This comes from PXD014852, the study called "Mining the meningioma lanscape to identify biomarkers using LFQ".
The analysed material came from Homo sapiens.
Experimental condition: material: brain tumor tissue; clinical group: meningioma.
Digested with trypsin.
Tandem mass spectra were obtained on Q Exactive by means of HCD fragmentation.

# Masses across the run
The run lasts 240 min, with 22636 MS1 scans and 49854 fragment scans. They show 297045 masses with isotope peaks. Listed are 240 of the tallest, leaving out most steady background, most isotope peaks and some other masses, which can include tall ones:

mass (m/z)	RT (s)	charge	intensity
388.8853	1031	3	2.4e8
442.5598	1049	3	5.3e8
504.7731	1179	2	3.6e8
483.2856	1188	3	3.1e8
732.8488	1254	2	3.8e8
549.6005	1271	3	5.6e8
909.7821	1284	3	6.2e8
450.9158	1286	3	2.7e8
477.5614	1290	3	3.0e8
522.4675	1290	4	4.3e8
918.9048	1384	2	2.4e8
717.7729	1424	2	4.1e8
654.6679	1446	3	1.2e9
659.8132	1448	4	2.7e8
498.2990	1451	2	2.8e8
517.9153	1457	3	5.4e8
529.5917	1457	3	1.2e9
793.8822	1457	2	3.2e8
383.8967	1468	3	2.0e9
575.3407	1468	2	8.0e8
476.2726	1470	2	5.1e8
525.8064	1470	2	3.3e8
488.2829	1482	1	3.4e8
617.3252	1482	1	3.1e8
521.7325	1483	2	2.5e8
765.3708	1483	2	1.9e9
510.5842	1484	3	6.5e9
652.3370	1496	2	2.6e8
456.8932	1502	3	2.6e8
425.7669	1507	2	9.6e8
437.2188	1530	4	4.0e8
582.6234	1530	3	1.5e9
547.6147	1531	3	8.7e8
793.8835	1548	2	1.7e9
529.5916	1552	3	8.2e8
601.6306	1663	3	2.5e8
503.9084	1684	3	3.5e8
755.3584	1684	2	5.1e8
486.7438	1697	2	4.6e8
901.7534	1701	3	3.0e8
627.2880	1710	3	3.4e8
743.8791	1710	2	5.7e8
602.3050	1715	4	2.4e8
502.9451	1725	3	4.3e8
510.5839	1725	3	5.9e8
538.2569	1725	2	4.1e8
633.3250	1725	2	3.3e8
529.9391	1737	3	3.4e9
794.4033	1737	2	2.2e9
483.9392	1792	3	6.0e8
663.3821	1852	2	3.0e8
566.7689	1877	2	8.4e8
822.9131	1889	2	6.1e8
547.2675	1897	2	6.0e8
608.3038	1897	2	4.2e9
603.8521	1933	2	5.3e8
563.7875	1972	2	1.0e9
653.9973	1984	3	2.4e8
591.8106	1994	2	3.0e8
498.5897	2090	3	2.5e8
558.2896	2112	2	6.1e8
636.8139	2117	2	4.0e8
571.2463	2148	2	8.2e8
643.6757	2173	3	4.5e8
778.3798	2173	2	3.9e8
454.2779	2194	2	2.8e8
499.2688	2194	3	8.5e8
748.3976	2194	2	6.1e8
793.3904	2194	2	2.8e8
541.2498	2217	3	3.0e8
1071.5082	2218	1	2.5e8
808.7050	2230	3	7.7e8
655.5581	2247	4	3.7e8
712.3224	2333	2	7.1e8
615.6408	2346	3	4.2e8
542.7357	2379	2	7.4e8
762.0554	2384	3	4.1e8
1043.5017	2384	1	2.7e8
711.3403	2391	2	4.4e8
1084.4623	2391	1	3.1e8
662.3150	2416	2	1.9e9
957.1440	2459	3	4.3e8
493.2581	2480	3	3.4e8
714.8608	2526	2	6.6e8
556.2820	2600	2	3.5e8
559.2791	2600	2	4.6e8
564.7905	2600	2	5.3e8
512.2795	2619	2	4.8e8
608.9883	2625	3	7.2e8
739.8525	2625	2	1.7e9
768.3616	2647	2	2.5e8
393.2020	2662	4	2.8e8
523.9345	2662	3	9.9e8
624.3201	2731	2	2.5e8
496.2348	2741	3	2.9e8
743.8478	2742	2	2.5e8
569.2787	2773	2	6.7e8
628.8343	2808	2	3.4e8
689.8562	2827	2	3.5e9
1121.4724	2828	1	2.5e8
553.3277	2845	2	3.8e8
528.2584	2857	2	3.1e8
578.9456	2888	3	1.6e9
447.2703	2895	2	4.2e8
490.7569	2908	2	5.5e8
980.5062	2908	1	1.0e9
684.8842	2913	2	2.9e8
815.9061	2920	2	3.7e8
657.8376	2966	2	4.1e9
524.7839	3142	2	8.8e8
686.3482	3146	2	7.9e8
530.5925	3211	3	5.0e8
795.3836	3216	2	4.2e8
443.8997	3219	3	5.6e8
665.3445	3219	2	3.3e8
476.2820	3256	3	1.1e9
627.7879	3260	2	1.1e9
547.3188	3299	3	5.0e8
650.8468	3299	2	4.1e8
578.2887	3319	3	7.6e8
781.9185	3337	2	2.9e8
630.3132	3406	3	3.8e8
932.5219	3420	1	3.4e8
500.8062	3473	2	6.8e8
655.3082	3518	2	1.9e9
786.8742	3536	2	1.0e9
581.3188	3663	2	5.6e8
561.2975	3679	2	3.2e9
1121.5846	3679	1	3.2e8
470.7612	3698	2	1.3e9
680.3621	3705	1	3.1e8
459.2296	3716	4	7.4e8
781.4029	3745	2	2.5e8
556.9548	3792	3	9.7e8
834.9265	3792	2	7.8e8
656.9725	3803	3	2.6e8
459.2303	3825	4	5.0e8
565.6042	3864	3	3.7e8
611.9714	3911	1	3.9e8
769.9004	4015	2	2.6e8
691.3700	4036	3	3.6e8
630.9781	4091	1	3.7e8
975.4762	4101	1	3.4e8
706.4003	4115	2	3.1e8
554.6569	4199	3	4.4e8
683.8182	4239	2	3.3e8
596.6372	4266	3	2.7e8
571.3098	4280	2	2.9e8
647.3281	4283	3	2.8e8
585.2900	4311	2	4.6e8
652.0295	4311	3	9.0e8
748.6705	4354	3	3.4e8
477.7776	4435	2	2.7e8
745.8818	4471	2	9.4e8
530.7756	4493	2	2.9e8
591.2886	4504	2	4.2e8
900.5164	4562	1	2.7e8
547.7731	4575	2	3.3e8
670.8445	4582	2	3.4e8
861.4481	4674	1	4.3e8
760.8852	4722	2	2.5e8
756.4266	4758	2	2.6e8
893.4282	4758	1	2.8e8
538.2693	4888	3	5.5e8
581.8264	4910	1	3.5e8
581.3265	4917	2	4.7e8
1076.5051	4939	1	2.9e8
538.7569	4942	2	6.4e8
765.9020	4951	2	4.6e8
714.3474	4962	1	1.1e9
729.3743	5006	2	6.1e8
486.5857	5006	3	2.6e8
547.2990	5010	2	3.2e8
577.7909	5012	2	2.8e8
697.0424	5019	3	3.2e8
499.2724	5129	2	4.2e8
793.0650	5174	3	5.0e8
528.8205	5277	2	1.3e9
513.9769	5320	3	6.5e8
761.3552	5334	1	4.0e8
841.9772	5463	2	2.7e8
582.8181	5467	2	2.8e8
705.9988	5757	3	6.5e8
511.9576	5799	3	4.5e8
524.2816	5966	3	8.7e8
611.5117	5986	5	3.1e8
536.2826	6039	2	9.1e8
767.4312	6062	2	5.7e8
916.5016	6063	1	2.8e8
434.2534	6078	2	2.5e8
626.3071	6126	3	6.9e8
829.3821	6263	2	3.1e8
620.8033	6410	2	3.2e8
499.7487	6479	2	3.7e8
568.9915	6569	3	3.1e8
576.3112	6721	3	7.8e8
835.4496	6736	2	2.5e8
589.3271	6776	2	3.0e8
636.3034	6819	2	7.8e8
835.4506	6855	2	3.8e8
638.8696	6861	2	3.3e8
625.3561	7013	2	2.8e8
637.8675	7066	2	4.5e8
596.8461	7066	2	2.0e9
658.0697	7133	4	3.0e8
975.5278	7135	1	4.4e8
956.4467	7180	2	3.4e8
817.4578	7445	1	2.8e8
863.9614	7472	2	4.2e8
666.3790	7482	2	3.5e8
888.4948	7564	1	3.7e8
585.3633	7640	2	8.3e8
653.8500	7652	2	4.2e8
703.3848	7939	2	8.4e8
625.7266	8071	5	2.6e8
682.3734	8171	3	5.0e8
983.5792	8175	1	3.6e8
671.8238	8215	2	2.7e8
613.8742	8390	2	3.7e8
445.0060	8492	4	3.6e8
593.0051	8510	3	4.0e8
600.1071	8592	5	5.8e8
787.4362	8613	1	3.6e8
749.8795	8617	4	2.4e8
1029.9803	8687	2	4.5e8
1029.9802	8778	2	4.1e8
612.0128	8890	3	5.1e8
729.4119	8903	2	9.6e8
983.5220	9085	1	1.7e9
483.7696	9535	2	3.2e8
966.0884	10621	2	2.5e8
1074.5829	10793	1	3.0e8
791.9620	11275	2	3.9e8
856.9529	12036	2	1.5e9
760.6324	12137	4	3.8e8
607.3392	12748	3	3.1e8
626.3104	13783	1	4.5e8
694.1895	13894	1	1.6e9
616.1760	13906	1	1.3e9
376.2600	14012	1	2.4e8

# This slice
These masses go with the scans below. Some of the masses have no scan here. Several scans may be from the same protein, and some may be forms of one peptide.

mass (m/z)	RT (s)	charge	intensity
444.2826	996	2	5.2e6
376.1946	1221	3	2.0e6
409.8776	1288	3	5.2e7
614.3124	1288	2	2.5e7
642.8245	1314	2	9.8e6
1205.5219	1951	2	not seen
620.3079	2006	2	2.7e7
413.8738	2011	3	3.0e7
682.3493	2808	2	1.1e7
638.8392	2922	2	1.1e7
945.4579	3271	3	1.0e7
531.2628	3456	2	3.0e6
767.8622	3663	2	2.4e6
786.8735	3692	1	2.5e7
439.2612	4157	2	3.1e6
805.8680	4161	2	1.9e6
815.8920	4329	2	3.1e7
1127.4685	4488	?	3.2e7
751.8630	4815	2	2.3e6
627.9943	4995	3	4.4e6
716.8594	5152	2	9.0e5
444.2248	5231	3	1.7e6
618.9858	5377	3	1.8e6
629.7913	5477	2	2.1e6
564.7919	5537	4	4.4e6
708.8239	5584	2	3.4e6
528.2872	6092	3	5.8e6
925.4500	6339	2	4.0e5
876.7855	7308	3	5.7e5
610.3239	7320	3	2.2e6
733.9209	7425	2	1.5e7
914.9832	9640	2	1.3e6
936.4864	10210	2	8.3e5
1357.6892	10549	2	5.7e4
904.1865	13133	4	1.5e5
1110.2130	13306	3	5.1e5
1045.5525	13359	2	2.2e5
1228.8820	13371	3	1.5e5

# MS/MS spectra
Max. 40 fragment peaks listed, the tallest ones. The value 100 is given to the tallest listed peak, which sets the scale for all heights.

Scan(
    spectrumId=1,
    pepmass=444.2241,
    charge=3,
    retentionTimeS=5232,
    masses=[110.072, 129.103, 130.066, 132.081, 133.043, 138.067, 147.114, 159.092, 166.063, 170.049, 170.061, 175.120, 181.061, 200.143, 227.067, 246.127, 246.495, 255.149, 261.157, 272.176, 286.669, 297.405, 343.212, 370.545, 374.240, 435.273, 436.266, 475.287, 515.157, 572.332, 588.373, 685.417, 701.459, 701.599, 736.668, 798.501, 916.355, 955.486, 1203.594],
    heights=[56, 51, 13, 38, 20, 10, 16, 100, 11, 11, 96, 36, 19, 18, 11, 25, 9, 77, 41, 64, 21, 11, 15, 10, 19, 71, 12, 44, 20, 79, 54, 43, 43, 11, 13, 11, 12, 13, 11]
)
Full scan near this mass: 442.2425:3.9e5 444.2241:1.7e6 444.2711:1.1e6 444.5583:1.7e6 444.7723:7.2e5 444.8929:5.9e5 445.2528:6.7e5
Peptide call: QDEC[Carbamidomethyl]ILHFLR (0.99)
Ions assigned:
175.120	y1
435.273	y3
572.332	y4
286.669	y4^2
685.417	y5
343.212	y5^2
798.501	y6
227.067	b2-NH3
515.157	b4-H2O
110.072	imm H
133.043	imm C(cam)

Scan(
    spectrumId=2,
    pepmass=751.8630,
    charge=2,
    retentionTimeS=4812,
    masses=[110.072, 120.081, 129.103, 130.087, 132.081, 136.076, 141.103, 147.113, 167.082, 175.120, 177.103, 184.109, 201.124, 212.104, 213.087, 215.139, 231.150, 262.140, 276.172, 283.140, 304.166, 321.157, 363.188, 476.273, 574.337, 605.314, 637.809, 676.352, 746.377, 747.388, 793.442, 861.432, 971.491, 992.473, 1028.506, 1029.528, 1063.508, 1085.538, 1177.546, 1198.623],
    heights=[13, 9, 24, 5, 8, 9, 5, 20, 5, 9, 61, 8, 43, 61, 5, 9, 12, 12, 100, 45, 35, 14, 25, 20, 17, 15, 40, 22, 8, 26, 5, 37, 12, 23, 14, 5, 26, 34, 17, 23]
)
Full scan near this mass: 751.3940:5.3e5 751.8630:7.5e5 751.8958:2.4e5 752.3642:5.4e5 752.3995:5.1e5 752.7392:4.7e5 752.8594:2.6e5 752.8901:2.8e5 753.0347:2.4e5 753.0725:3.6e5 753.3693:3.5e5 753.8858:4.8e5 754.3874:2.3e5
Peptide call: DLPNAMNAAEITDK (0.99)
Ions assigned:
147.113	y1
262.140	y2
363.188	y3
476.273	y4
605.314	y5
676.352	y6
747.388	y7
861.432	y8
992.473	y9
1063.508	y10
1177.546	y11
637.809	y12^2
129.103	y1-H2O
130.087	y1-NH3
201.124	a2
283.140	int. PNA

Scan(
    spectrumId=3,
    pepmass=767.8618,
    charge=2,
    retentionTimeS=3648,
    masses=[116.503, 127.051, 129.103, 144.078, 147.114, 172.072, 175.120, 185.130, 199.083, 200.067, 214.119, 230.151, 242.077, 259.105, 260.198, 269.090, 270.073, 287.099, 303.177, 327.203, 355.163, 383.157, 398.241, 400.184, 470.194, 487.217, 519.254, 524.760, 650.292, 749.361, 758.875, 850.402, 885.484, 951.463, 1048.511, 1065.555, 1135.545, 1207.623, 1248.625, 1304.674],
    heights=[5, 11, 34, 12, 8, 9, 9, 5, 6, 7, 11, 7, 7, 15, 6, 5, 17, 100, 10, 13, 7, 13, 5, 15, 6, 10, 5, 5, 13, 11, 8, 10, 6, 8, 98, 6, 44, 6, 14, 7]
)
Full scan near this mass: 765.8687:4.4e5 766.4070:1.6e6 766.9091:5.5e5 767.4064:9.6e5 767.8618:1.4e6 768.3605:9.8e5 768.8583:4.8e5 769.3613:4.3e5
Peptide call: [Carbamidomethyl]-NDLSPTTVMSEGAR (0.75); else none of these (0.25)
Ions assigned:
175.120	y1
303.177	y3
519.254	y5
650.292	y6
749.361	y7
951.463	y9
1048.511	y10
524.760	y10^2
1135.545	y11
1248.625	y12
172.072	b1
287.099	b2
400.184	b3
487.217	b4
269.090	b2-H2O
270.073	b2-NH3
383.157	b3-NH3
470.194	b4-NH3
144.078	a1
259.105	a2

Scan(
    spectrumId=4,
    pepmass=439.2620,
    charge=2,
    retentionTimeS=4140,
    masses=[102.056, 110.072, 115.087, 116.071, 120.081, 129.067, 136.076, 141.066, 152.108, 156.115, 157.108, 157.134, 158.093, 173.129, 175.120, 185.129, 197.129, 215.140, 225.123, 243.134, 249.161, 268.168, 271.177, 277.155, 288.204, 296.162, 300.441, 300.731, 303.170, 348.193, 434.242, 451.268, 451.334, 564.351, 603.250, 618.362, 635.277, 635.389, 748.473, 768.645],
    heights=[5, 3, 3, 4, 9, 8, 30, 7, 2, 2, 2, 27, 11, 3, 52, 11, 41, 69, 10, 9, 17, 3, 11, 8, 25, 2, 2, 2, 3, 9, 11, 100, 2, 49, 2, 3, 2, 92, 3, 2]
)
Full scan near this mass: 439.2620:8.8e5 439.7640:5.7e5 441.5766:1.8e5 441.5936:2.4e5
Peptide call: ELAIYLR (0.45); else ELIAYLR (0.25); else none of these (0.30)
These differ by one swap of neighbours.
Ions assigned for the leading candidate:
175.120	y1
288.204	y2
451.268	y3
564.351	y4
635.389	y5
748.473	y6
243.134	b2
157.108	y1-H2O
158.093	y1-NH3
271.177	y2-NH3
434.242	y3-NH3
618.362	y5-NH3
225.123	b2-H2O
296.162	b3-H2O
102.056	a1
215.140	a2
157.134	int. LA-CO
185.129	int. LA
249.161	int. IY-CO
277.155	int. IY
348.193	int. AIY
136.076	imm Y

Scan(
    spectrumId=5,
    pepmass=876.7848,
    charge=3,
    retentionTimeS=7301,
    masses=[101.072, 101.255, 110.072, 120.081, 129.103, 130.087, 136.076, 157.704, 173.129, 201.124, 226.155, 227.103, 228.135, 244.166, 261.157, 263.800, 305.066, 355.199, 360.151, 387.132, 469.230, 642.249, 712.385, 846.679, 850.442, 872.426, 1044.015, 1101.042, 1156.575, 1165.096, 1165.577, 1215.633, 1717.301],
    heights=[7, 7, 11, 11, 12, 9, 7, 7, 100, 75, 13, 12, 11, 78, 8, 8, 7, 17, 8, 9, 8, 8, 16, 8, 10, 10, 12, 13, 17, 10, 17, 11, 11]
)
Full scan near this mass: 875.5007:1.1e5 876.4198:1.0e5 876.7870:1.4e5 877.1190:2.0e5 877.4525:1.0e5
Peptide call: SLVQNNC[Carbamidomethyl]LSRPNIFLC[Carbamidomethyl]PEIEPK (0.90)
Ions assigned:
244.166	y2
712.385	y6
872.426	y7
850.442	y14^2
1044.015	y17^2
1101.042	y18^2
201.124	b2
129.103	y1-H2O
130.087	y1-NH3
226.155	y2-H2O
355.199	y3-H2O
1156.575	y19-NH3^2
173.129	a2
227.103	int. PE
228.135	int. VQ
387.132	int. C[Carbamidomethyl]PE
469.230	int. PEIE
101.072	imm Q
120.081	imm F

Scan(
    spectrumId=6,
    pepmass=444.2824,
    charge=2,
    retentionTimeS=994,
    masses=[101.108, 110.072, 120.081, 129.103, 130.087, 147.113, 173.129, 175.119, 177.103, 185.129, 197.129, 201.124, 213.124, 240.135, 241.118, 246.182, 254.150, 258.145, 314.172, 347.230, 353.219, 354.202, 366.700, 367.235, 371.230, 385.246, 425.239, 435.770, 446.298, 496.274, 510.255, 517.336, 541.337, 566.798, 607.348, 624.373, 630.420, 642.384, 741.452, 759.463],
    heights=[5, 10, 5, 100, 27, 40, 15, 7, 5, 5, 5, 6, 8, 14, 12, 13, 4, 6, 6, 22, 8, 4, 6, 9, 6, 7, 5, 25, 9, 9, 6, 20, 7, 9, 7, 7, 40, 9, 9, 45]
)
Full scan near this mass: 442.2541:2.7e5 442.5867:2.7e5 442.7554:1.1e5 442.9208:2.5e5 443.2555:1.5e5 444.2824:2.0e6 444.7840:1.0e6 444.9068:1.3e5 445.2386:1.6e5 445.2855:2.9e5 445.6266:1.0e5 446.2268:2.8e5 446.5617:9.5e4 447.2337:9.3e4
Peptide call: KEIAVTVK (0.99)
Ions assigned:
147.113	y1
246.182	y2
347.230	y3
446.298	y4
517.336	y5
630.420	y6
759.463	y7
258.145	b2
371.230	b3
541.337	b5
642.384	b6
741.452	b7
129.103	y1-H2O
130.087	y1-NH3
240.135	b2-H2O
241.118	b2-NH3
353.219	b3-H2O
354.202	b3-NH3
425.239	b4-NH3
213.124	b4-NH3^2
624.373	b6-H2O
101.108	a1
435.770	p-NH3^2
173.129	int. VT-CO
185.129	int. IA
201.124	int. VT
314.172	int. EIA
385.246	int. IAVT

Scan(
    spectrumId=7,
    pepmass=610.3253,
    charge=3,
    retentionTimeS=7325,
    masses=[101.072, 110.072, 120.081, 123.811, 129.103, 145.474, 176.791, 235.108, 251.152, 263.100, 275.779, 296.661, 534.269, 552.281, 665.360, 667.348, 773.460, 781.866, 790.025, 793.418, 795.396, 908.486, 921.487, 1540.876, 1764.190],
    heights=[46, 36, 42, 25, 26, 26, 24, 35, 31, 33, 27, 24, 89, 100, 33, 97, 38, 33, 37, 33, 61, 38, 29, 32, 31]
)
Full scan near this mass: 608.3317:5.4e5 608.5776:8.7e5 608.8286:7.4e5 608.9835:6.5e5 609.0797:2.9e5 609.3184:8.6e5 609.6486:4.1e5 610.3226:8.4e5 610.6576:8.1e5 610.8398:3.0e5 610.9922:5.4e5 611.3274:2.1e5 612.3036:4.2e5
Peptide call: HLDSVLQQLQTEVYR (0.99)
Ions assigned:
667.348	y5
795.396	y6
908.486	y7
251.152	b2
552.281	b5
665.360	b6
793.418	b7
921.487	b8
534.269	b5-H2O
101.072	imm Q
110.072	imm H

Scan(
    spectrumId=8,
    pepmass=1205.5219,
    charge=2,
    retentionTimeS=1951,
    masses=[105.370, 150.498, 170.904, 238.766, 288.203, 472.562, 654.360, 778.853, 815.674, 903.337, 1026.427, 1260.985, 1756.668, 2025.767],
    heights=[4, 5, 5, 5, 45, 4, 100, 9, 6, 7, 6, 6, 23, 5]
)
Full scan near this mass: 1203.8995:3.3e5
Peptide call: [Acetyl]-SSPQAPEDGQGC[Carbamidomethyl]GDRGDPPGDLR (0.60); else none of these (0.40)
Ions assigned:
288.203	y2
654.360	y6
778.853	y15^2
1756.668	b17

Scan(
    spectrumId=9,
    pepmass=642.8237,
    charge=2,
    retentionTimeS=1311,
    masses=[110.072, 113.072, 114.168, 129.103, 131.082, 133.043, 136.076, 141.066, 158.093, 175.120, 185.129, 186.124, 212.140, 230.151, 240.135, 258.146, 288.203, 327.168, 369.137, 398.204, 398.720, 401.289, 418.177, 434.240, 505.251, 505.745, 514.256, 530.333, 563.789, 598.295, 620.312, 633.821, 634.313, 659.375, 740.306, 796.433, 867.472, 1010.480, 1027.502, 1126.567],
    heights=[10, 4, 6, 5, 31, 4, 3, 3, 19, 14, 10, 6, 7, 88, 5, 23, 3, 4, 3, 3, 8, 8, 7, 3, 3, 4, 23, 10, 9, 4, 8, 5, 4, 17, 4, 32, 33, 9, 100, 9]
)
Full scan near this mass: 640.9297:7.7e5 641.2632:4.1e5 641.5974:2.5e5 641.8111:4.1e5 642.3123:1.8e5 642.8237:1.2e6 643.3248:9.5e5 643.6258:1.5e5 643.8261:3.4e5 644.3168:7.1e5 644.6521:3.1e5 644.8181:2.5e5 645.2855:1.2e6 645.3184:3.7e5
Peptide call: [Carbamidomethyl]-TVC[Carbamidomethyl]AHEELLR (0.85); else none of these (0.15)
Ions assigned:
175.120	y1
288.203	y2
401.289	y3
530.333	y4
659.375	y5
796.433	y6
398.720	y6^2
867.472	y7
434.240	y7^2
1027.502	y8
514.256	y8^2
1126.567	y9
563.789	y9^2
258.146	b2
418.177	b3
158.093	y1-NH3
1010.480	y8-NH3
505.251	y8-H2O^2
505.745	y8-NH3^2
240.135	b2-H2O
131.082	a1
230.151	a2
633.821	p-H2O^2
634.313	p-NH3^2
369.137	int. C[Carbamidomethyl]AH
110.072	imm H
133.043	imm C(cam)

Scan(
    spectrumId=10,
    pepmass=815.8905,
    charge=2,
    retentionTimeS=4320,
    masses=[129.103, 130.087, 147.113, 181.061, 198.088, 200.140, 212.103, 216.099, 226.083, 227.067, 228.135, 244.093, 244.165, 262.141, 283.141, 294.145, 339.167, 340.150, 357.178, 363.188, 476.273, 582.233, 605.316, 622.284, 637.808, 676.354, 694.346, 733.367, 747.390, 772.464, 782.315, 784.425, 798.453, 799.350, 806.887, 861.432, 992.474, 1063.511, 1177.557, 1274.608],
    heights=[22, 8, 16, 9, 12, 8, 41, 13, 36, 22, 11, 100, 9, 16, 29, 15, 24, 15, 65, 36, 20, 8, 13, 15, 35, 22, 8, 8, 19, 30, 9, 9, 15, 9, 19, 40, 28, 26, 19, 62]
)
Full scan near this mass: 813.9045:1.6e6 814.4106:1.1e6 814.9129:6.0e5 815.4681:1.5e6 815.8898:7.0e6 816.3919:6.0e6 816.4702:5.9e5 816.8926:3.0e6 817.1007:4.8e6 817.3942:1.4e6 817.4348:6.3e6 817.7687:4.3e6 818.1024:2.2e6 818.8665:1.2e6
Compared with scan 2, the neutral mass is about 128.05 Da heavier. The peaks in common include scan 2's y5, y6, y7, y8, y9, y10, y11 and y12^2.
Peptide call: QDLPNAMNAAEITDK (0.99)
Ions assigned:
147.113	y1
262.141	y2
363.188	y3
476.273	y4
605.316	y5
676.354	y6
747.390	y7
861.432	y8
992.474	y9
1063.511	y10
1177.557	y11
1274.608	y12
637.808	y12^2
694.346	y13^2
244.093	b2
357.178	b3
129.103	y1-H2O
130.087	y1-NH3
226.083	b2-H2O
227.067	b2-NH3
339.167	b3-H2O
340.150	b3-NH3
622.284	b6-NH3
216.099	a2
806.887	p-H2O^2
212.103	int. PN
283.141	int. PNA

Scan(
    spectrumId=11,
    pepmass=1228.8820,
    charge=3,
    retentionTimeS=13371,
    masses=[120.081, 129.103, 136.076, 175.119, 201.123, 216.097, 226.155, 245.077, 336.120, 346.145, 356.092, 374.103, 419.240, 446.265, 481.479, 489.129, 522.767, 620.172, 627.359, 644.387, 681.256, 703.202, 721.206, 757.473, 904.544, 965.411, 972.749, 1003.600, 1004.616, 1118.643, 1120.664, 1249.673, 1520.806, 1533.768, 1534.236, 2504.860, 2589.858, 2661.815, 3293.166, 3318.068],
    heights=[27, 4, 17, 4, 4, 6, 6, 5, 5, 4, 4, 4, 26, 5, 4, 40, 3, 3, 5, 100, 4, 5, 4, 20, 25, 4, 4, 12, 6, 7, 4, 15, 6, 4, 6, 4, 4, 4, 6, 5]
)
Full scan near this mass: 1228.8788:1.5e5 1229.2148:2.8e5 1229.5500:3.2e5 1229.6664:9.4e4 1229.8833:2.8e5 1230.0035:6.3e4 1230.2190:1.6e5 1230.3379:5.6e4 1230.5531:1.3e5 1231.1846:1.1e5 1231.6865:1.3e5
Peptide call: C[Pyro-carbamidomethyl]TEDMTEDELREFFSQYGDVMDVFIPKPFR (0.40); else none of these (0.60)
Ions assigned:
175.119	y1
419.240	y3
644.387	y5
757.473	y6
904.544	y7
1003.600	y8
1118.643	y9
1249.673	y10
1520.806	y13
374.103	b3
489.129	b4
620.172	b5
721.206	b6
627.359	y5-NH3
356.092	b3-H2O
703.202	b6-H2O
216.097	int. SQ
226.155	int. PK
245.077	int. ED
336.120	int. YGD
346.145	int. DVM
120.081	imm F
136.076	imm Y

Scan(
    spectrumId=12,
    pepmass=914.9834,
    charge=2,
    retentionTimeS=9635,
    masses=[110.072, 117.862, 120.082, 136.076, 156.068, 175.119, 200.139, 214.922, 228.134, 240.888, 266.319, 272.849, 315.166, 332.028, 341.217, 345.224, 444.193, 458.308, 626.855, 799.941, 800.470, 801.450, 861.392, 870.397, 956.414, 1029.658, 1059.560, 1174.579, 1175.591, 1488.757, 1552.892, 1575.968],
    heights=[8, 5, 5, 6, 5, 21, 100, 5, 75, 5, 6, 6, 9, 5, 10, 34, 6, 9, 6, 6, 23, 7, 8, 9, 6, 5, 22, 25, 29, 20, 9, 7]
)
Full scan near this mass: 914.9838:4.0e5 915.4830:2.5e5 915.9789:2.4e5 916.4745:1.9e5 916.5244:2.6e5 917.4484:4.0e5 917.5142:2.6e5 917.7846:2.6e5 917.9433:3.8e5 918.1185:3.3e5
Peptide call: NIISNLDC[Carbamidomethyl]VNEVIGIR (0.99)
Ions assigned:
175.119	y1
345.224	y3
458.308	y4
800.470	y7
1059.560	y9
1174.579	y10
1488.757	y13
228.134	b2
341.217	b3
200.139	a2
315.166	int. ISN
1175.591	y10 M+1

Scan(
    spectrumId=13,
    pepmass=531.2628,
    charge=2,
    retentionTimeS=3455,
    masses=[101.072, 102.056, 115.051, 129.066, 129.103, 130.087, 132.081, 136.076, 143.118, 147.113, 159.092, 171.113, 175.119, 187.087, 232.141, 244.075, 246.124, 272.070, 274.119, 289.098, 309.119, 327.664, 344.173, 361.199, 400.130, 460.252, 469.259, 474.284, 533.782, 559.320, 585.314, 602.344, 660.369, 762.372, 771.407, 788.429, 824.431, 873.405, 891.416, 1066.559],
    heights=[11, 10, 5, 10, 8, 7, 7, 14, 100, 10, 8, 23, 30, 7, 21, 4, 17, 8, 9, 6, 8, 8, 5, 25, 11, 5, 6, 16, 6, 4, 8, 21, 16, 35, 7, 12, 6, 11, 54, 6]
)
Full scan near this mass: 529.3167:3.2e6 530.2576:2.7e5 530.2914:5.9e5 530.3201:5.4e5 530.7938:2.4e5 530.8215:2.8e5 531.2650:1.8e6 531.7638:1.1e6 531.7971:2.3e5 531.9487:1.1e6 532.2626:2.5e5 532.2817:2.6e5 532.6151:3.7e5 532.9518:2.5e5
Peptide call: GIEC[Carbamidomethyl]QLWR (0.99)
Ions assigned:
175.119	y1
361.199	y2
474.284	y3
602.344	y4
762.372	y5
891.416	y6
171.113	b2
344.173	y2-NH3
585.314	y4-NH3
873.405	y6-H2O
143.118	a2
289.098	int. C[Carbamidomethyl]Q
101.072	imm Q
102.056	imm E
159.092	imm W

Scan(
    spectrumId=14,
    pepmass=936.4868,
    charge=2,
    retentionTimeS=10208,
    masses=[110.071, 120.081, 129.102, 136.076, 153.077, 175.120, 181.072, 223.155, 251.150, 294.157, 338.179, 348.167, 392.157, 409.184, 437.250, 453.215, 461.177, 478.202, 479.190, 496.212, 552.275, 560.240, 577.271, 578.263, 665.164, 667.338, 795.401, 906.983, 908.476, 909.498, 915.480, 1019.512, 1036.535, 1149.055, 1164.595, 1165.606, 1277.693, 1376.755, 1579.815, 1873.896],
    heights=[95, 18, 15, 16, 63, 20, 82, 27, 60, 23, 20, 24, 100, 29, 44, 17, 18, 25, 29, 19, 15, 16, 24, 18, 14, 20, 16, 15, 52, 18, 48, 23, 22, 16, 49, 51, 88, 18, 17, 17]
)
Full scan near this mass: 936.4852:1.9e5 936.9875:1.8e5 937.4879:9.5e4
Compared with scan 7, the neutral mass is about 43.00 Da heavier. Recurring here: scan 7's y5, y6 and y7. Shifted by that mass: that scan's b2 to 294.157.
Peptide call: [Carbamyl]-HLDSVLQQLQTEVYR (0.90)
Ions assigned:
175.120	y1
338.179	y2
437.250	y3
667.338	y5
795.401	y6
908.476	y7
1036.535	y8
1164.595	y9
1277.693	y10
1376.755	y11
181.072	b1
294.157	b2
409.184	b3
496.212	b4
1019.512	y8-NH3
478.202	b4-H2O
577.271	b5-H2O
153.077	a1
110.071	imm H
136.076	imm Y
1165.606	y9 M+1

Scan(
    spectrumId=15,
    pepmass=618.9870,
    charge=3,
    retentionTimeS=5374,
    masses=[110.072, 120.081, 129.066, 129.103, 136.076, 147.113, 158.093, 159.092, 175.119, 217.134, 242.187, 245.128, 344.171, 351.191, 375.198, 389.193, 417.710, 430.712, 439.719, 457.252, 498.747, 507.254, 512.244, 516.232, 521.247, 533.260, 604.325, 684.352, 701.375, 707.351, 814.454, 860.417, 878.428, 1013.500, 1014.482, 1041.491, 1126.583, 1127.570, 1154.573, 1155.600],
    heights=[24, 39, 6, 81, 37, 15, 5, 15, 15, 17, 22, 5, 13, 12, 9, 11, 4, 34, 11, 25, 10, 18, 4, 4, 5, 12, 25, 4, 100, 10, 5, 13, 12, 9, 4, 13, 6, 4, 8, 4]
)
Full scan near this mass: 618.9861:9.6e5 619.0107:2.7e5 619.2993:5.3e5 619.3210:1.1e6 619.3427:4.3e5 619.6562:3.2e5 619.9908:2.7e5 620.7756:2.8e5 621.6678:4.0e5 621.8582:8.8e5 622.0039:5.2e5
Peptide call: [Gln->pyro-Glu]-QQHRPFTYLPFGAGPR (0.99)
Ions assigned:
175.119	y1
457.252	y5
604.325	y6
701.375	y7
351.191	y7^2
814.454	y8
533.260	b4
389.193	b6^2
878.428	b7
439.719	b7^2
1041.491	b8
521.247	b8^2
1154.573	b9
158.093	y1-NH3
684.352	y7-NH3
516.232	b4-NH3
860.417	b7-H2O
430.712	b7-H2O^2
512.244	b8-H2O^2
1013.500	a8
1126.583	a9
129.066	int. GA
217.134	int. PF-CO
245.128	int. PF
110.072	imm H
120.081	imm F
136.076	imm Y

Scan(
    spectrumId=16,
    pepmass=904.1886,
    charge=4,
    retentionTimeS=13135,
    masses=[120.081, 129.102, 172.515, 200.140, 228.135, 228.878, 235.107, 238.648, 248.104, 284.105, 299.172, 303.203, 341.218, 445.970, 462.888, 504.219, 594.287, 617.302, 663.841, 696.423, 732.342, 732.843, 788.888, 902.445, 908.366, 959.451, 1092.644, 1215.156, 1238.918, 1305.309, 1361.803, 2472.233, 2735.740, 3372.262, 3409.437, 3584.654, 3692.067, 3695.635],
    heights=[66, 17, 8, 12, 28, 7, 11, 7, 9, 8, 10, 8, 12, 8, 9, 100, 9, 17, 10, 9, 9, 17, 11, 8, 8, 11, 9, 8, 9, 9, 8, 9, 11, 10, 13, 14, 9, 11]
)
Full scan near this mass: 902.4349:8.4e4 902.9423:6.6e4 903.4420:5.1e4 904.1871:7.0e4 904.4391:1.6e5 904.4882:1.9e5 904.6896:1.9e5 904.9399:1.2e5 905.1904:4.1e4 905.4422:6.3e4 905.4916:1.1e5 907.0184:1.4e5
Peptide call: KLDTNSDGQLDFSEFLNLIGGLAMAC[Carbamidomethyl]H[Carbamidomethyl]DSFLK (0.25); else KLDTNSDGQLDFSEFLNLIGGLAM[Carbamidomethyl]AC[Carbamidomethyl]HDSFLK (0.05); else none of these (0.70)
Positional isomers that this scan does not fully resolve.
Ions assigned for the leading candidate:
732.342	y13^2
788.888	y14^2
902.445	y16^2
959.451	b9
594.287	b11^2
129.102	y1-H2O
238.648	y4-H2O^2
228.135	int. IGG
299.172	int. GQL
341.218	int. LNL
120.081	imm F
732.843	y13^2 M+1

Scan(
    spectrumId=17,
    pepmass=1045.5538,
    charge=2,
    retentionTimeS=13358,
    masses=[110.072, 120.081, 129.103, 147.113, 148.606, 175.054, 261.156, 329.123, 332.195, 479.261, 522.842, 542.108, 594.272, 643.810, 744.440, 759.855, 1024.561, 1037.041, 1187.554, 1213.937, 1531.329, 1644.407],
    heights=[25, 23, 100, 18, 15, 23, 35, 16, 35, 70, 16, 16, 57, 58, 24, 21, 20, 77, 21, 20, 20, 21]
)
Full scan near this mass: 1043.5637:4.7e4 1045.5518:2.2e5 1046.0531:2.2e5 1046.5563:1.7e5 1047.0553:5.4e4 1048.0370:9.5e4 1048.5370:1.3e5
Peptide call: [Carbamyl]-MLAEDELRDAVLLVFANK (0.35); else none of these (0.65)
Ions assigned:
147.113	y1
261.156	y2
332.195	y3
479.261	y4
744.440	y13^2
175.054	b1
1187.554	b10
594.272	b10^2
643.810	b11^2
129.103	y1-H2O
1037.041	p-NH3^2
120.081	imm F

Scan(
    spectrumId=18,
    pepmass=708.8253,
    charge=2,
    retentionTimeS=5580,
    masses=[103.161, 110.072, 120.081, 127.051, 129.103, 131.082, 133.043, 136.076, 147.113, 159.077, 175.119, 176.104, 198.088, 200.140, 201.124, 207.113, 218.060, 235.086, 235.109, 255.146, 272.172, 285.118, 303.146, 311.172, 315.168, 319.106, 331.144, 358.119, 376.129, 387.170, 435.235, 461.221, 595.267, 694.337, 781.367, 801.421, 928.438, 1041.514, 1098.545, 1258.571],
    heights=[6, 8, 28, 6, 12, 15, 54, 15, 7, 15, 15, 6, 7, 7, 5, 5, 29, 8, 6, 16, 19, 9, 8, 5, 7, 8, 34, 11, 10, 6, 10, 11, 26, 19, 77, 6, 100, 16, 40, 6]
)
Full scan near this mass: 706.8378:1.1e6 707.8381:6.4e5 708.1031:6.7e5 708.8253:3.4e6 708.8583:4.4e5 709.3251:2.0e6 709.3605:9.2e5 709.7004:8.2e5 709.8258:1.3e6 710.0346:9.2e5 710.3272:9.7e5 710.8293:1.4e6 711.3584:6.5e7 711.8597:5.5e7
Peptide call: SAC[Carbamidomethyl]GLFSVC[Carbamidomethyl]YPR (0.99)
Ions assigned:
175.119	y1
272.172	y2
435.235	y3
595.267	y4
694.337	y5
781.367	y6
928.438	y7
1041.514	y8
1098.545	y9
1258.571	y10
159.077	b2
319.106	b3
376.129	b4
255.146	y2-NH3
358.119	b4-H2O
131.082	a2
207.113	int. FS-CO
218.060	int. C[Carbamidomethyl]G
235.109	int. FS
331.144	int. C[Carbamidomethyl]GL
120.081	imm F
133.043	imm C(cam)
136.076	imm Y

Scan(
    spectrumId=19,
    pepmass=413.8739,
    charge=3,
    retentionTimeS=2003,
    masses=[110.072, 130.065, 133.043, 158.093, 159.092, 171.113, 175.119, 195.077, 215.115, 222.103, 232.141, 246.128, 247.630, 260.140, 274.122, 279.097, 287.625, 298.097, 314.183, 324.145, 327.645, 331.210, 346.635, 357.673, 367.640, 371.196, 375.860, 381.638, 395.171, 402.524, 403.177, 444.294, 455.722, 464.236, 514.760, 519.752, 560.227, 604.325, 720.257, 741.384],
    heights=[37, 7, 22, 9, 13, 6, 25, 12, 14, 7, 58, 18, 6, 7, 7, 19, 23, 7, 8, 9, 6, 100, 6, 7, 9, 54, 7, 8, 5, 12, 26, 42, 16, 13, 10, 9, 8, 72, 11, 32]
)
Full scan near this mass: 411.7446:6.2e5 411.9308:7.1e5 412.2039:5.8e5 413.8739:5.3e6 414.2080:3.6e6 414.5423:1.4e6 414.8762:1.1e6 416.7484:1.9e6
Peptide call: NPTWHC[Carbamidomethyl]IVGR (0.99)
Ions assigned:
175.119	y1
232.141	y2
331.210	y3
444.294	y4
604.325	y5
741.384	y6
371.196	y6^2
464.236	y7^2
514.760	y8^2
375.860	y9^3
158.093	y1-NH3
215.115	y2-NH3
314.183	y3-NH3
455.722	y7-NH3^2
195.077	b2-NH3
246.128	int. C[Carbamidomethyl]I-CO
274.122	int. C[Carbamidomethyl]I
298.097	int. HC[Carbamidomethyl]
324.145	int. WH
110.072	imm H
133.043	imm C(cam)
159.092	imm W

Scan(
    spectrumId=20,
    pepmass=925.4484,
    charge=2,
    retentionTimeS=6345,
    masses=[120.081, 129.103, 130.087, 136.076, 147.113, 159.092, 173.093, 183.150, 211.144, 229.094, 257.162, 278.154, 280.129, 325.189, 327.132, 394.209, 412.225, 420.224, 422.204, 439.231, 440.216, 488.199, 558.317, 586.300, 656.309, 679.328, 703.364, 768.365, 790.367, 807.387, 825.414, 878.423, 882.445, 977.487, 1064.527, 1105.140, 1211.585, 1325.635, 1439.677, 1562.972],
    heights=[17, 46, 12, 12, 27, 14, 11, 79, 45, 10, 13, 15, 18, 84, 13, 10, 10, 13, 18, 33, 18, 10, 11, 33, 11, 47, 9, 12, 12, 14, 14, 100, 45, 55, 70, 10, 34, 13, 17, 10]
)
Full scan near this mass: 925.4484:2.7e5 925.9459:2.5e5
Peptide call: EAPLNNFSVAQC[Carbamidomethyl]QLMK (0.99)
Ions assigned:
147.113	y1
278.154	y2
679.328	y5
807.387	y6
878.423	y7
977.487	y8
1064.527	y9
1211.585	y10
1325.635	y11
1439.677	y12
825.414	y14^2
129.103	y1-H2O
130.087	y1-NH3
790.367	y6-NH3
280.129	b3-H2O
768.365	b7-H2O
173.093	a2
183.150	int. PL-CO
211.144	int. PL
229.094	int. NN
325.189	int. PLN
439.231	int. PLNN
586.300	int. PLNNF
120.081	imm F

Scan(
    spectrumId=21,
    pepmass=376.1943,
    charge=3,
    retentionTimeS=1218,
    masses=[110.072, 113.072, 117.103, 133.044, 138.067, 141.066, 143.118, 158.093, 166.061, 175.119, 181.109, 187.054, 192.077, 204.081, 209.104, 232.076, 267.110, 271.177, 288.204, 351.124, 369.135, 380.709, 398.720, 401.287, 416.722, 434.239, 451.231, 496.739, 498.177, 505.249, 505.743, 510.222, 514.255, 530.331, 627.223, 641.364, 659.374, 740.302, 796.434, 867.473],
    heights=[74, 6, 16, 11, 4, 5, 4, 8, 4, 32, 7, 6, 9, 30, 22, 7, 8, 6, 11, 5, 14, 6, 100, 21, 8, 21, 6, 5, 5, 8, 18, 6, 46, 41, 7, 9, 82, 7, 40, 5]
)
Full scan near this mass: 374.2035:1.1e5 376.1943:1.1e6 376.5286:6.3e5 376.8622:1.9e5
Compared with scan 9, the neutral mass is about 158.07 Da lighter. The peaks in common include scan 9's y3, y4, y5, y6, y6^2, y7, y7^2 and y8^2.
Peptide call: VC[Carbamidomethyl]AHEELLR (0.99)
Ions assigned:
175.119	y1
288.204	y2
401.287	y3
530.331	y4
659.374	y5
796.434	y6
398.720	y6^2
867.473	y7
434.239	y7^2
514.255	y8^2
158.093	y1-NH3
271.177	y2-NH3
641.364	y5-H2O
505.249	y8-H2O^2
505.743	y8-NH3^2
181.109	int. AH-CO
204.081	int. C[Carbamidomethyl]A-CO
209.104	int. AH
232.076	int. C[Carbamidomethyl]A
267.110	int. HE
369.135	int. C[Carbamidomethyl]AH
498.177	int. C[Carbamidomethyl]AHE
110.072	imm H
133.044	imm C(cam)

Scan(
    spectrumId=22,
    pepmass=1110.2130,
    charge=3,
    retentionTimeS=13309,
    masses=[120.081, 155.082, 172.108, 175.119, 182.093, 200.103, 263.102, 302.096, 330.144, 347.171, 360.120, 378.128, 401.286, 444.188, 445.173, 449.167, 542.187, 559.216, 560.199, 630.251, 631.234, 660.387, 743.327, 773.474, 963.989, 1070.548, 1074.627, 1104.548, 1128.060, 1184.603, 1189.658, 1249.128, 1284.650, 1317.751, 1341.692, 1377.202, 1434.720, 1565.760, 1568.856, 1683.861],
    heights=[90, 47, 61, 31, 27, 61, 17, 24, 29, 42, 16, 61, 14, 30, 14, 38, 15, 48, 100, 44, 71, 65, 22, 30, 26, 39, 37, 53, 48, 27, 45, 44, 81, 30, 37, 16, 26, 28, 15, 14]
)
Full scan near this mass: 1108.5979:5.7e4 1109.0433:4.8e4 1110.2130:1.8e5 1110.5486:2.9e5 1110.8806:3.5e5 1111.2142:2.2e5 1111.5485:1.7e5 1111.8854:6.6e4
Peptide call: QAFDDAIAELDTLNEDSYKDSTLIMQLLR (0.99)
Ions assigned:
175.119	y1
401.286	y3
660.387	y5
773.474	y6
1074.627	y9
1189.658	y10
1317.751	y11
1070.548	y18^2
1128.060	y19^2
1184.603	y20^2
1249.128	y21^2
1284.650	y22^2
200.103	b2
347.171	b3
182.093	b2-H2O
330.144	b3-NH3
444.188	b4-H2O
445.173	b4-NH3
559.216	b5-H2O
560.199	b5-NH3
630.251	b6-H2O
631.234	b6-NH3
743.327	b7-H2O
172.108	a2
1104.548	p-NH3^3
263.102	int. FD
302.096	int. DDA
378.128	int. FDD
449.167	int. AFDD
120.081	imm F

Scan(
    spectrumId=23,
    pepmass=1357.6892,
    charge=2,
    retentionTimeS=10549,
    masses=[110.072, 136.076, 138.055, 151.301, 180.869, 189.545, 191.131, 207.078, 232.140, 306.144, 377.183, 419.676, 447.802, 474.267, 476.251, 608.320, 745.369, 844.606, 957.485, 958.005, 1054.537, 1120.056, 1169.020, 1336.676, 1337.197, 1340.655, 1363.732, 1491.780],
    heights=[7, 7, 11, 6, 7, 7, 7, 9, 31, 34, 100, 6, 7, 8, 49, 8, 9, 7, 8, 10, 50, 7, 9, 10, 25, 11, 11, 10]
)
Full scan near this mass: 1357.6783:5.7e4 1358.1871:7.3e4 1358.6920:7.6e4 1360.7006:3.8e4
Peptide call: [Carbamyl]-YVAVMPPHIGDQPLTGAYTVTLDGR (0.40); else none of these (0.60)
Ions assigned:
232.140	y2
1363.732	y13
1491.780	y14
957.485	y18^2
1054.537	y20^2
1120.056	y21^2
207.078	b1
306.144	b2
377.183	b3
476.251	b4
110.072	imm H
136.076	imm Y

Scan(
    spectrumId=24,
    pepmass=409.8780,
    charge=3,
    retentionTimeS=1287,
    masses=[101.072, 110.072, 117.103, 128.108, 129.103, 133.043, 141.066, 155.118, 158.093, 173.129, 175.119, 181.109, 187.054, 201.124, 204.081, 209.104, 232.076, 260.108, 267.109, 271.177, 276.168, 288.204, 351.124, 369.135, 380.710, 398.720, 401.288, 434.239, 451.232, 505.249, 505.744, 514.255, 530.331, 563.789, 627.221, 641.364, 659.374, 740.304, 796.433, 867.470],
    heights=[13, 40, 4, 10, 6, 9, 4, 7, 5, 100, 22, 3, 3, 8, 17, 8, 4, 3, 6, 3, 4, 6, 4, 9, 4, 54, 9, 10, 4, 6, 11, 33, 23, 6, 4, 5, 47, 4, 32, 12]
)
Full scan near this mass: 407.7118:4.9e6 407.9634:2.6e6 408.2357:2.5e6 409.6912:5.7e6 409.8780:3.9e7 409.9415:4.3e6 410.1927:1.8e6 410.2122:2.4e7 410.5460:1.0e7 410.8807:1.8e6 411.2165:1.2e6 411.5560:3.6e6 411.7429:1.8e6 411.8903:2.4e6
Compared with scan 9, the neutral mass is about 57.02 Da lighter. Shared peaks include that scan's y4, y5, y6, y6^2, y7, y7^2, y8^2 and y9^2. Shifted by that mass: that scan's b2 to 201.124.
Peptide call: TVC[Carbamidomethyl]AHEELLR (0.99)
Ions assigned:
175.119	y1
288.204	y2
401.288	y3
530.331	y4
659.374	y5
796.433	y6
398.720	y6^2
867.470	y7
434.239	y7^2
514.255	y8^2
563.789	y9^2
201.124	b2
158.093	y1-NH3
271.177	y2-NH3
641.364	y5-H2O
505.249	y8-H2O^2
505.744	y8-NH3^2
173.129	a2
181.109	int. AH-CO
204.081	int. C[Carbamidomethyl]A-CO
209.104	int. AH
232.076	int. C[Carbamidomethyl]A
260.108	int. VC[Carbamidomethyl]
267.109	int. HE
369.135	int. C[Carbamidomethyl]AH
110.072	imm H
133.043	imm C(cam)

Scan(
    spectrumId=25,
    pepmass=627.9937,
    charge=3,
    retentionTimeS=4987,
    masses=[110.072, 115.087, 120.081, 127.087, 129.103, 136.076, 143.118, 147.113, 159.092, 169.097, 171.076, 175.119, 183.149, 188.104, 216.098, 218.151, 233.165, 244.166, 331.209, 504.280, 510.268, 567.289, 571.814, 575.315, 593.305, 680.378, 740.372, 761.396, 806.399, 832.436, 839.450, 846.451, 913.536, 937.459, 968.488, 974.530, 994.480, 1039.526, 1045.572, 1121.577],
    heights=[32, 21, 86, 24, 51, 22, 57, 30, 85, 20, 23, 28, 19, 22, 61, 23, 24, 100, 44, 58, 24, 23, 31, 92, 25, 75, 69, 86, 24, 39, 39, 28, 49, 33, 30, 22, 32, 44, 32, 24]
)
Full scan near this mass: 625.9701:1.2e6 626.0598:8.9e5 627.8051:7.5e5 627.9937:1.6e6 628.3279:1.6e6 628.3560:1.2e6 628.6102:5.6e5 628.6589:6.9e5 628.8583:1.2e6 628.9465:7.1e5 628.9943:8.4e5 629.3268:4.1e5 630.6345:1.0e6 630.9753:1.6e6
Peptide call: AVTTHGLPC[Carbamidomethyl]LAWASAQAK (0.99)
Ions assigned:
147.113	y1
218.151	y2
504.280	y5
575.315	y6
761.396	y7
832.436	y8
510.268	b5
567.289	b6
680.378	b7
937.459	b9
1121.577	b11
129.103	y1-H2O
143.118	a2
244.166	a3
110.072	imm H
159.092	imm W

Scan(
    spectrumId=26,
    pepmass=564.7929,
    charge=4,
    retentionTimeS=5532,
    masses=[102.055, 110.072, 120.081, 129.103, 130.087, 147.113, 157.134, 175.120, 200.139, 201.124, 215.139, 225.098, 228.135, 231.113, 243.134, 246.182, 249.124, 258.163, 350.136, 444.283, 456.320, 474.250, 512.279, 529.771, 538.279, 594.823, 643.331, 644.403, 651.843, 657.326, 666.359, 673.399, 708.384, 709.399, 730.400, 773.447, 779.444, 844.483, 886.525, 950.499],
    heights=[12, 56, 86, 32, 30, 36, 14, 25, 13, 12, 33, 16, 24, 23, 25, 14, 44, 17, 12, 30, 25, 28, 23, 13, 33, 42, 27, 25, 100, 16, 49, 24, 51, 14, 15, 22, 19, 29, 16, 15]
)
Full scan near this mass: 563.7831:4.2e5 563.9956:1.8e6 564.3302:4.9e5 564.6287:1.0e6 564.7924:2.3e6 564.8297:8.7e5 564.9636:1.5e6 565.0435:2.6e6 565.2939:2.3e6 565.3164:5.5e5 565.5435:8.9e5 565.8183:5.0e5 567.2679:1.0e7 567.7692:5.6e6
Peptide call: [Carbamyl]-AISHEHSPSDLEAHFVPLVK (0.30); else none of these (0.70)
Ions assigned:
147.113	y1
246.182	y2
456.320	y4
228.135	b2
129.103	y1-H2O
130.087	y1-NH3
200.139	a2
102.055	imm E
110.072	imm H
120.081	imm F

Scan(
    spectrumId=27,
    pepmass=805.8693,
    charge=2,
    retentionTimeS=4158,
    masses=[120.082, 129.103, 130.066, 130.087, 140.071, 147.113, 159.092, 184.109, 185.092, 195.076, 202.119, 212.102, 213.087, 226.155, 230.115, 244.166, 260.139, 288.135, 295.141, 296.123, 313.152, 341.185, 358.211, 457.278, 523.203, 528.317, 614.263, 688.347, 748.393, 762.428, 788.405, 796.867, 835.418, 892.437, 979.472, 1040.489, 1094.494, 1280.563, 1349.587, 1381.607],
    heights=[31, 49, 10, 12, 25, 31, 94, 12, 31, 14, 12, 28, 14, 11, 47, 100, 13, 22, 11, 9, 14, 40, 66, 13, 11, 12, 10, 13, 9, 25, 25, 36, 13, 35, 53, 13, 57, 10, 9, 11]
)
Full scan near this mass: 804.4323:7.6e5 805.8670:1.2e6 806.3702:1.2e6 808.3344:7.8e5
Peptide call: QTTWDSGFC[Carbamidomethyl]AVNPK (0.99)
Ions assigned:
147.113	y1
244.166	y2
358.211	y3
457.278	y4
528.317	y5
688.347	y6
835.418	y7
892.437	y8
979.472	y9
1094.494	y10
1280.563	y11
1381.607	y12
230.115	b2
129.103	y1-H2O
130.087	y1-NH3
226.155	y2-H2O
341.185	y3-NH3
212.102	b2-H2O
213.087	b2-NH3
313.152	b3-H2O
614.263	b5-H2O
202.119	a2
796.867	p-H2O^2
260.139	int. TW-CO
288.135	int. TW
120.082	imm F
159.092	imm W

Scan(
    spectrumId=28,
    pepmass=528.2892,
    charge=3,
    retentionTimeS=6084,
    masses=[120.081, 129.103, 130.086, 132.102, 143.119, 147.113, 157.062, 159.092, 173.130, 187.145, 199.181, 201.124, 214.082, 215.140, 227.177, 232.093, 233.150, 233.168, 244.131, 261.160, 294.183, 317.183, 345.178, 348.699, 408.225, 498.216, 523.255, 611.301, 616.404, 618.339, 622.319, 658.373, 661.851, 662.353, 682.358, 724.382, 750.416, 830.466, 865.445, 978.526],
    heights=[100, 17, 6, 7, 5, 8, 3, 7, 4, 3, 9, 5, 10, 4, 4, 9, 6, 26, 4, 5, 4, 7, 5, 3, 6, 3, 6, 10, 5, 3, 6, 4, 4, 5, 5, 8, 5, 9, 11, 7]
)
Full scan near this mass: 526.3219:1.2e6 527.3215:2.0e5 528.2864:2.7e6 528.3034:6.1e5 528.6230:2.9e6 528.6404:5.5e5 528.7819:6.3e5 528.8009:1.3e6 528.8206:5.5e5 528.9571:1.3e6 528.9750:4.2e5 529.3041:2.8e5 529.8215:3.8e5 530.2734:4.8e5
Peptide call: FLSSGLIDKVDNFK (0.99)
Ions assigned:
147.113	y1
294.183	y2
408.225	y3
523.255	y4
622.319	y5
750.416	y6
865.445	y7
978.526	y8
618.339	y11^2
661.851	y12^2
261.160	b2
129.103	y1-H2O
130.086	y1-NH3
233.168	a2
173.130	int. LS-CO
199.181	int. LI-CO
201.124	int. LS
214.082	int. SSG-H2O
227.177	int. LI
232.093	int. SSG
244.131	int. DK
345.178	int. LSSG
120.081	imm F
662.353	y12^2 M+1

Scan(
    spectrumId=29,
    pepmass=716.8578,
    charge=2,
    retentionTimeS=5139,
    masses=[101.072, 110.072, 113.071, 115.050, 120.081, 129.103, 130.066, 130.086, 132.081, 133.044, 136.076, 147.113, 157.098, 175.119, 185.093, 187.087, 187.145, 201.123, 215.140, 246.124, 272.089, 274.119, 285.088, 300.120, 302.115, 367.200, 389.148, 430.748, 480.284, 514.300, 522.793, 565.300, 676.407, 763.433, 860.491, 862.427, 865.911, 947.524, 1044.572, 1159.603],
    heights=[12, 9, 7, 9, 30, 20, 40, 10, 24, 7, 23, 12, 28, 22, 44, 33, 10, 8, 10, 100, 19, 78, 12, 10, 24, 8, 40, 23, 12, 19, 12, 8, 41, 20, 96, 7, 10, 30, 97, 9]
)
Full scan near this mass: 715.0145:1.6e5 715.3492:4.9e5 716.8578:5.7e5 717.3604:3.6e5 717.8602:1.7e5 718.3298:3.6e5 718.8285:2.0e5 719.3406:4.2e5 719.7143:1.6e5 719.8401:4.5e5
Peptide call: SWDPSPSPVLGYK (0.99)
Ions assigned:
147.113	y1
367.200	y3
480.284	y4
676.407	y6
763.433	y7
860.491	y8
430.748	y8^2
947.524	y9
1044.572	y10
522.793	y10^2
1159.603	y11
274.119	b2
389.148	b3
129.103	y1-H2O
130.086	y1-NH3
246.124	a2
157.098	int. PS-CO
185.093	int. PS
300.120	int. DPS
302.115	int. WD
565.300	int. PSPSPV
136.076	imm Y

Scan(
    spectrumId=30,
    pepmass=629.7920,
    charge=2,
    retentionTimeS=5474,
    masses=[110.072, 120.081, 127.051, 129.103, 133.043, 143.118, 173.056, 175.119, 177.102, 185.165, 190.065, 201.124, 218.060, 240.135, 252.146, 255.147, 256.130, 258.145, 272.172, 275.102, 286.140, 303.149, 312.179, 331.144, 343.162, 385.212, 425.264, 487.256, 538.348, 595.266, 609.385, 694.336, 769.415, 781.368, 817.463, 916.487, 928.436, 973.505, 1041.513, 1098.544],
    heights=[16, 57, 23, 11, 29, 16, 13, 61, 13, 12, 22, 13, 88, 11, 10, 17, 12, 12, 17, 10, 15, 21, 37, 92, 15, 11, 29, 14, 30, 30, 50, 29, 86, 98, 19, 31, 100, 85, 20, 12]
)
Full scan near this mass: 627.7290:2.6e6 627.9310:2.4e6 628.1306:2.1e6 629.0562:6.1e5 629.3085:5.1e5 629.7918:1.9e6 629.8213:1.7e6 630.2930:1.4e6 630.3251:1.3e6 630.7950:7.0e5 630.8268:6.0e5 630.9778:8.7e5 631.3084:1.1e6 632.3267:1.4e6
Relative to scan 18, this peptide measures about 158.07 Da lighter. The peaks in common include scan 18's y1, y2, y4, y5, y6, y7, y8 and y9. Moved by the same mass: that scan's b4 to 218.060 (b2 here).
Peptide call: C[Carbamidomethyl]GLFSVC[Carbamidomethyl]YPR (0.99)
Ions assigned:
175.119	y1
272.172	y2
595.266	y4
694.336	y5
781.368	y6
928.436	y7
1041.513	y8
1098.544	y9
218.060	b2
331.144	b3
255.147	y2-NH3
133.043	a1
190.065	a2
303.149	a3
120.081	imm F

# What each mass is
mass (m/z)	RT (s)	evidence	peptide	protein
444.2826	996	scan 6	KEIAVTVK	CCT7
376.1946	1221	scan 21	VC[Carbamidomethyl]AHEELLR	MFAP2
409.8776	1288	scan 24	TVC[Carbamidomethyl]AHEELLR	MFAP2
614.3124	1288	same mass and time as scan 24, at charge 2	TVC[Carbamidomethyl]AHEELLR	MFAP2
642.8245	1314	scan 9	[Carbamidomethyl]-TVC[Carbamidomethyl]AHEELLR	MFAP2
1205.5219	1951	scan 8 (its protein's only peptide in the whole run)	[Acetyl]-SSPQAPEDGQGC[Carbamidomethyl]GDRGDPPGDLR (uncertain)	ACOT8, if the peptide is right (rests on one peptide)
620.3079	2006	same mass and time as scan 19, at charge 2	NPTWHC[Carbamidomethyl]IVGR	DYNLL1 (or a close relative)
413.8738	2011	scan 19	NPTWHC[Carbamidomethyl]IVGR	DYNLL1 (or a close relative)
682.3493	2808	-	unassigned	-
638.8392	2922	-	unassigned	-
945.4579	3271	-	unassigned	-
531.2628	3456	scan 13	GIEC[Carbamidomethyl]QLWR	F2
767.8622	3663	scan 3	[Carbamidomethyl]-NDLSPTTVMSEGAR (uncertain)	BLVRB, if the peptide is right
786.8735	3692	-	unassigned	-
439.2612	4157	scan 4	ELAIYLR (only a guess)	-
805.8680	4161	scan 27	QTTWDSGFC[Carbamidomethyl]AVNPK	CORO1A
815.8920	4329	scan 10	QDLPNAMNAAEITDK	ARF1 (or a close relative)
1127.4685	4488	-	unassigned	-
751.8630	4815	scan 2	DLPNAMNAAEITDK	ARF1 (or a close relative)
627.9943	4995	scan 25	AVTTHGLPC[Carbamidomethyl]LAWASAQAK	F2
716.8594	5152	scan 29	SWDPSPSPVLGYK	COL12A1
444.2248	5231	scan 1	QDEC[Carbamidomethyl]ILHFLR	SMARCC2 (or a close relative)
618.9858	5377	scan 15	[Gln->pyro-Glu]-QQHRPFTYLPFGAGPR	TBXAS1
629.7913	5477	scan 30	C[Carbamidomethyl]GLFSVC[Carbamidomethyl]YPR	PPP2R1A (or a close relative)
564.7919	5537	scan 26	[Carbamyl]-AISHEHSPSDLEAHFVPLVK (only a guess)	PPP2R1A, if the peptide is right
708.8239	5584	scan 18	SAC[Carbamidomethyl]GLFSVC[Carbamidomethyl]YPR	PPP2R1A (or a close relative)
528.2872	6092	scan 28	FLSSGLIDKVDNFK	TMEM43
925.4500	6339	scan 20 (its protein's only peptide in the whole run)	EAPLNNFSVAQC[Carbamidomethyl]QLMK	AKT1 (rests on one peptide)
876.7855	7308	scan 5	SLVQNNC[Carbamidomethyl]LSRPNIFLC[Carbamidomethyl]PEIEPK	SMARCC2
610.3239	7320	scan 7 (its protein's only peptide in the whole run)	HLDSVLQQLQTEVYR	IGFBP6 (rests on one peptide)
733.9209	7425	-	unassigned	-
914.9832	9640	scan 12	NIISNLDC[Carbamidomethyl]VNEVIGIR	PPP2R1A (or a close relative)
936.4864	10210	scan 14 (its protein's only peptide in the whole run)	[Carbamyl]-HLDSVLQQLQTEVYR	IGFBP6 (rests on one peptide)
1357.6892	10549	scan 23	[Carbamyl]-YVAVMPPHIGDQPLTGAYTVTLDGR (only a guess)	BLVRB, if the peptide is right
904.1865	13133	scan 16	KLDTNSDGQLDFSEFLNLIGGLAMAC[Carbamidomethyl]H[Carbamidomethyl]DSFLK (only a guess)	S100A11, if the peptide is right
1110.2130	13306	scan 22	QAFDDAIAELDTLNEDSYKDSTLIMQLLR	YWHAH
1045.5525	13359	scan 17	[Carbamyl]-MLAEDELRDAVLLVFANK (only a guess)	ARF1 (or a close relative), if the peptide is right
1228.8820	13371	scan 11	C[Pyro-carbamidomethyl]TEDMTEDELREFFSQYGDVMDVFIPKPFR (only a guess)	TARDBP, if the peptide is right

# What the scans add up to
- Scans 1 and 5: 2 peptides of SWI/SNF complex subunit SMARCC2 (SMARCC2, Q8TAQ2). These scans cover residues 130-151 and 632-641 of its 1214 residues. 1 of the peptides could also come from a close relative.
- Scans 2 and 10: 2 peptides of ADP-ribosylation factor 1 (ARF1, P84077). These scans cover residues 128-142 of its 181 residues. Each could also come from a close relative. Scan 17 may belong here too.
- Scans 9, 21 and 24: 2 peptides of Microfibrillar-associated protein 2 (MFAP2, P55001). These scans cover residues 140-149 of its 183 residues.
- Scans 12, 18 and 30: 3 peptides of Serine/threonine-protein phosphatase 2A 65 kDa regulatory subunit A alpha isoform (PPP2R1A, P30153). These scans cover residues 146-157 and 383-398 of its 589 residues. Each could also come from a close relative. Scan 26 may belong here too.
- Scans 13 and 25: 2 peptides of Prothrombin (F2, P00734). These scans cover residues 126-133 and 226-243 of its 622 residues.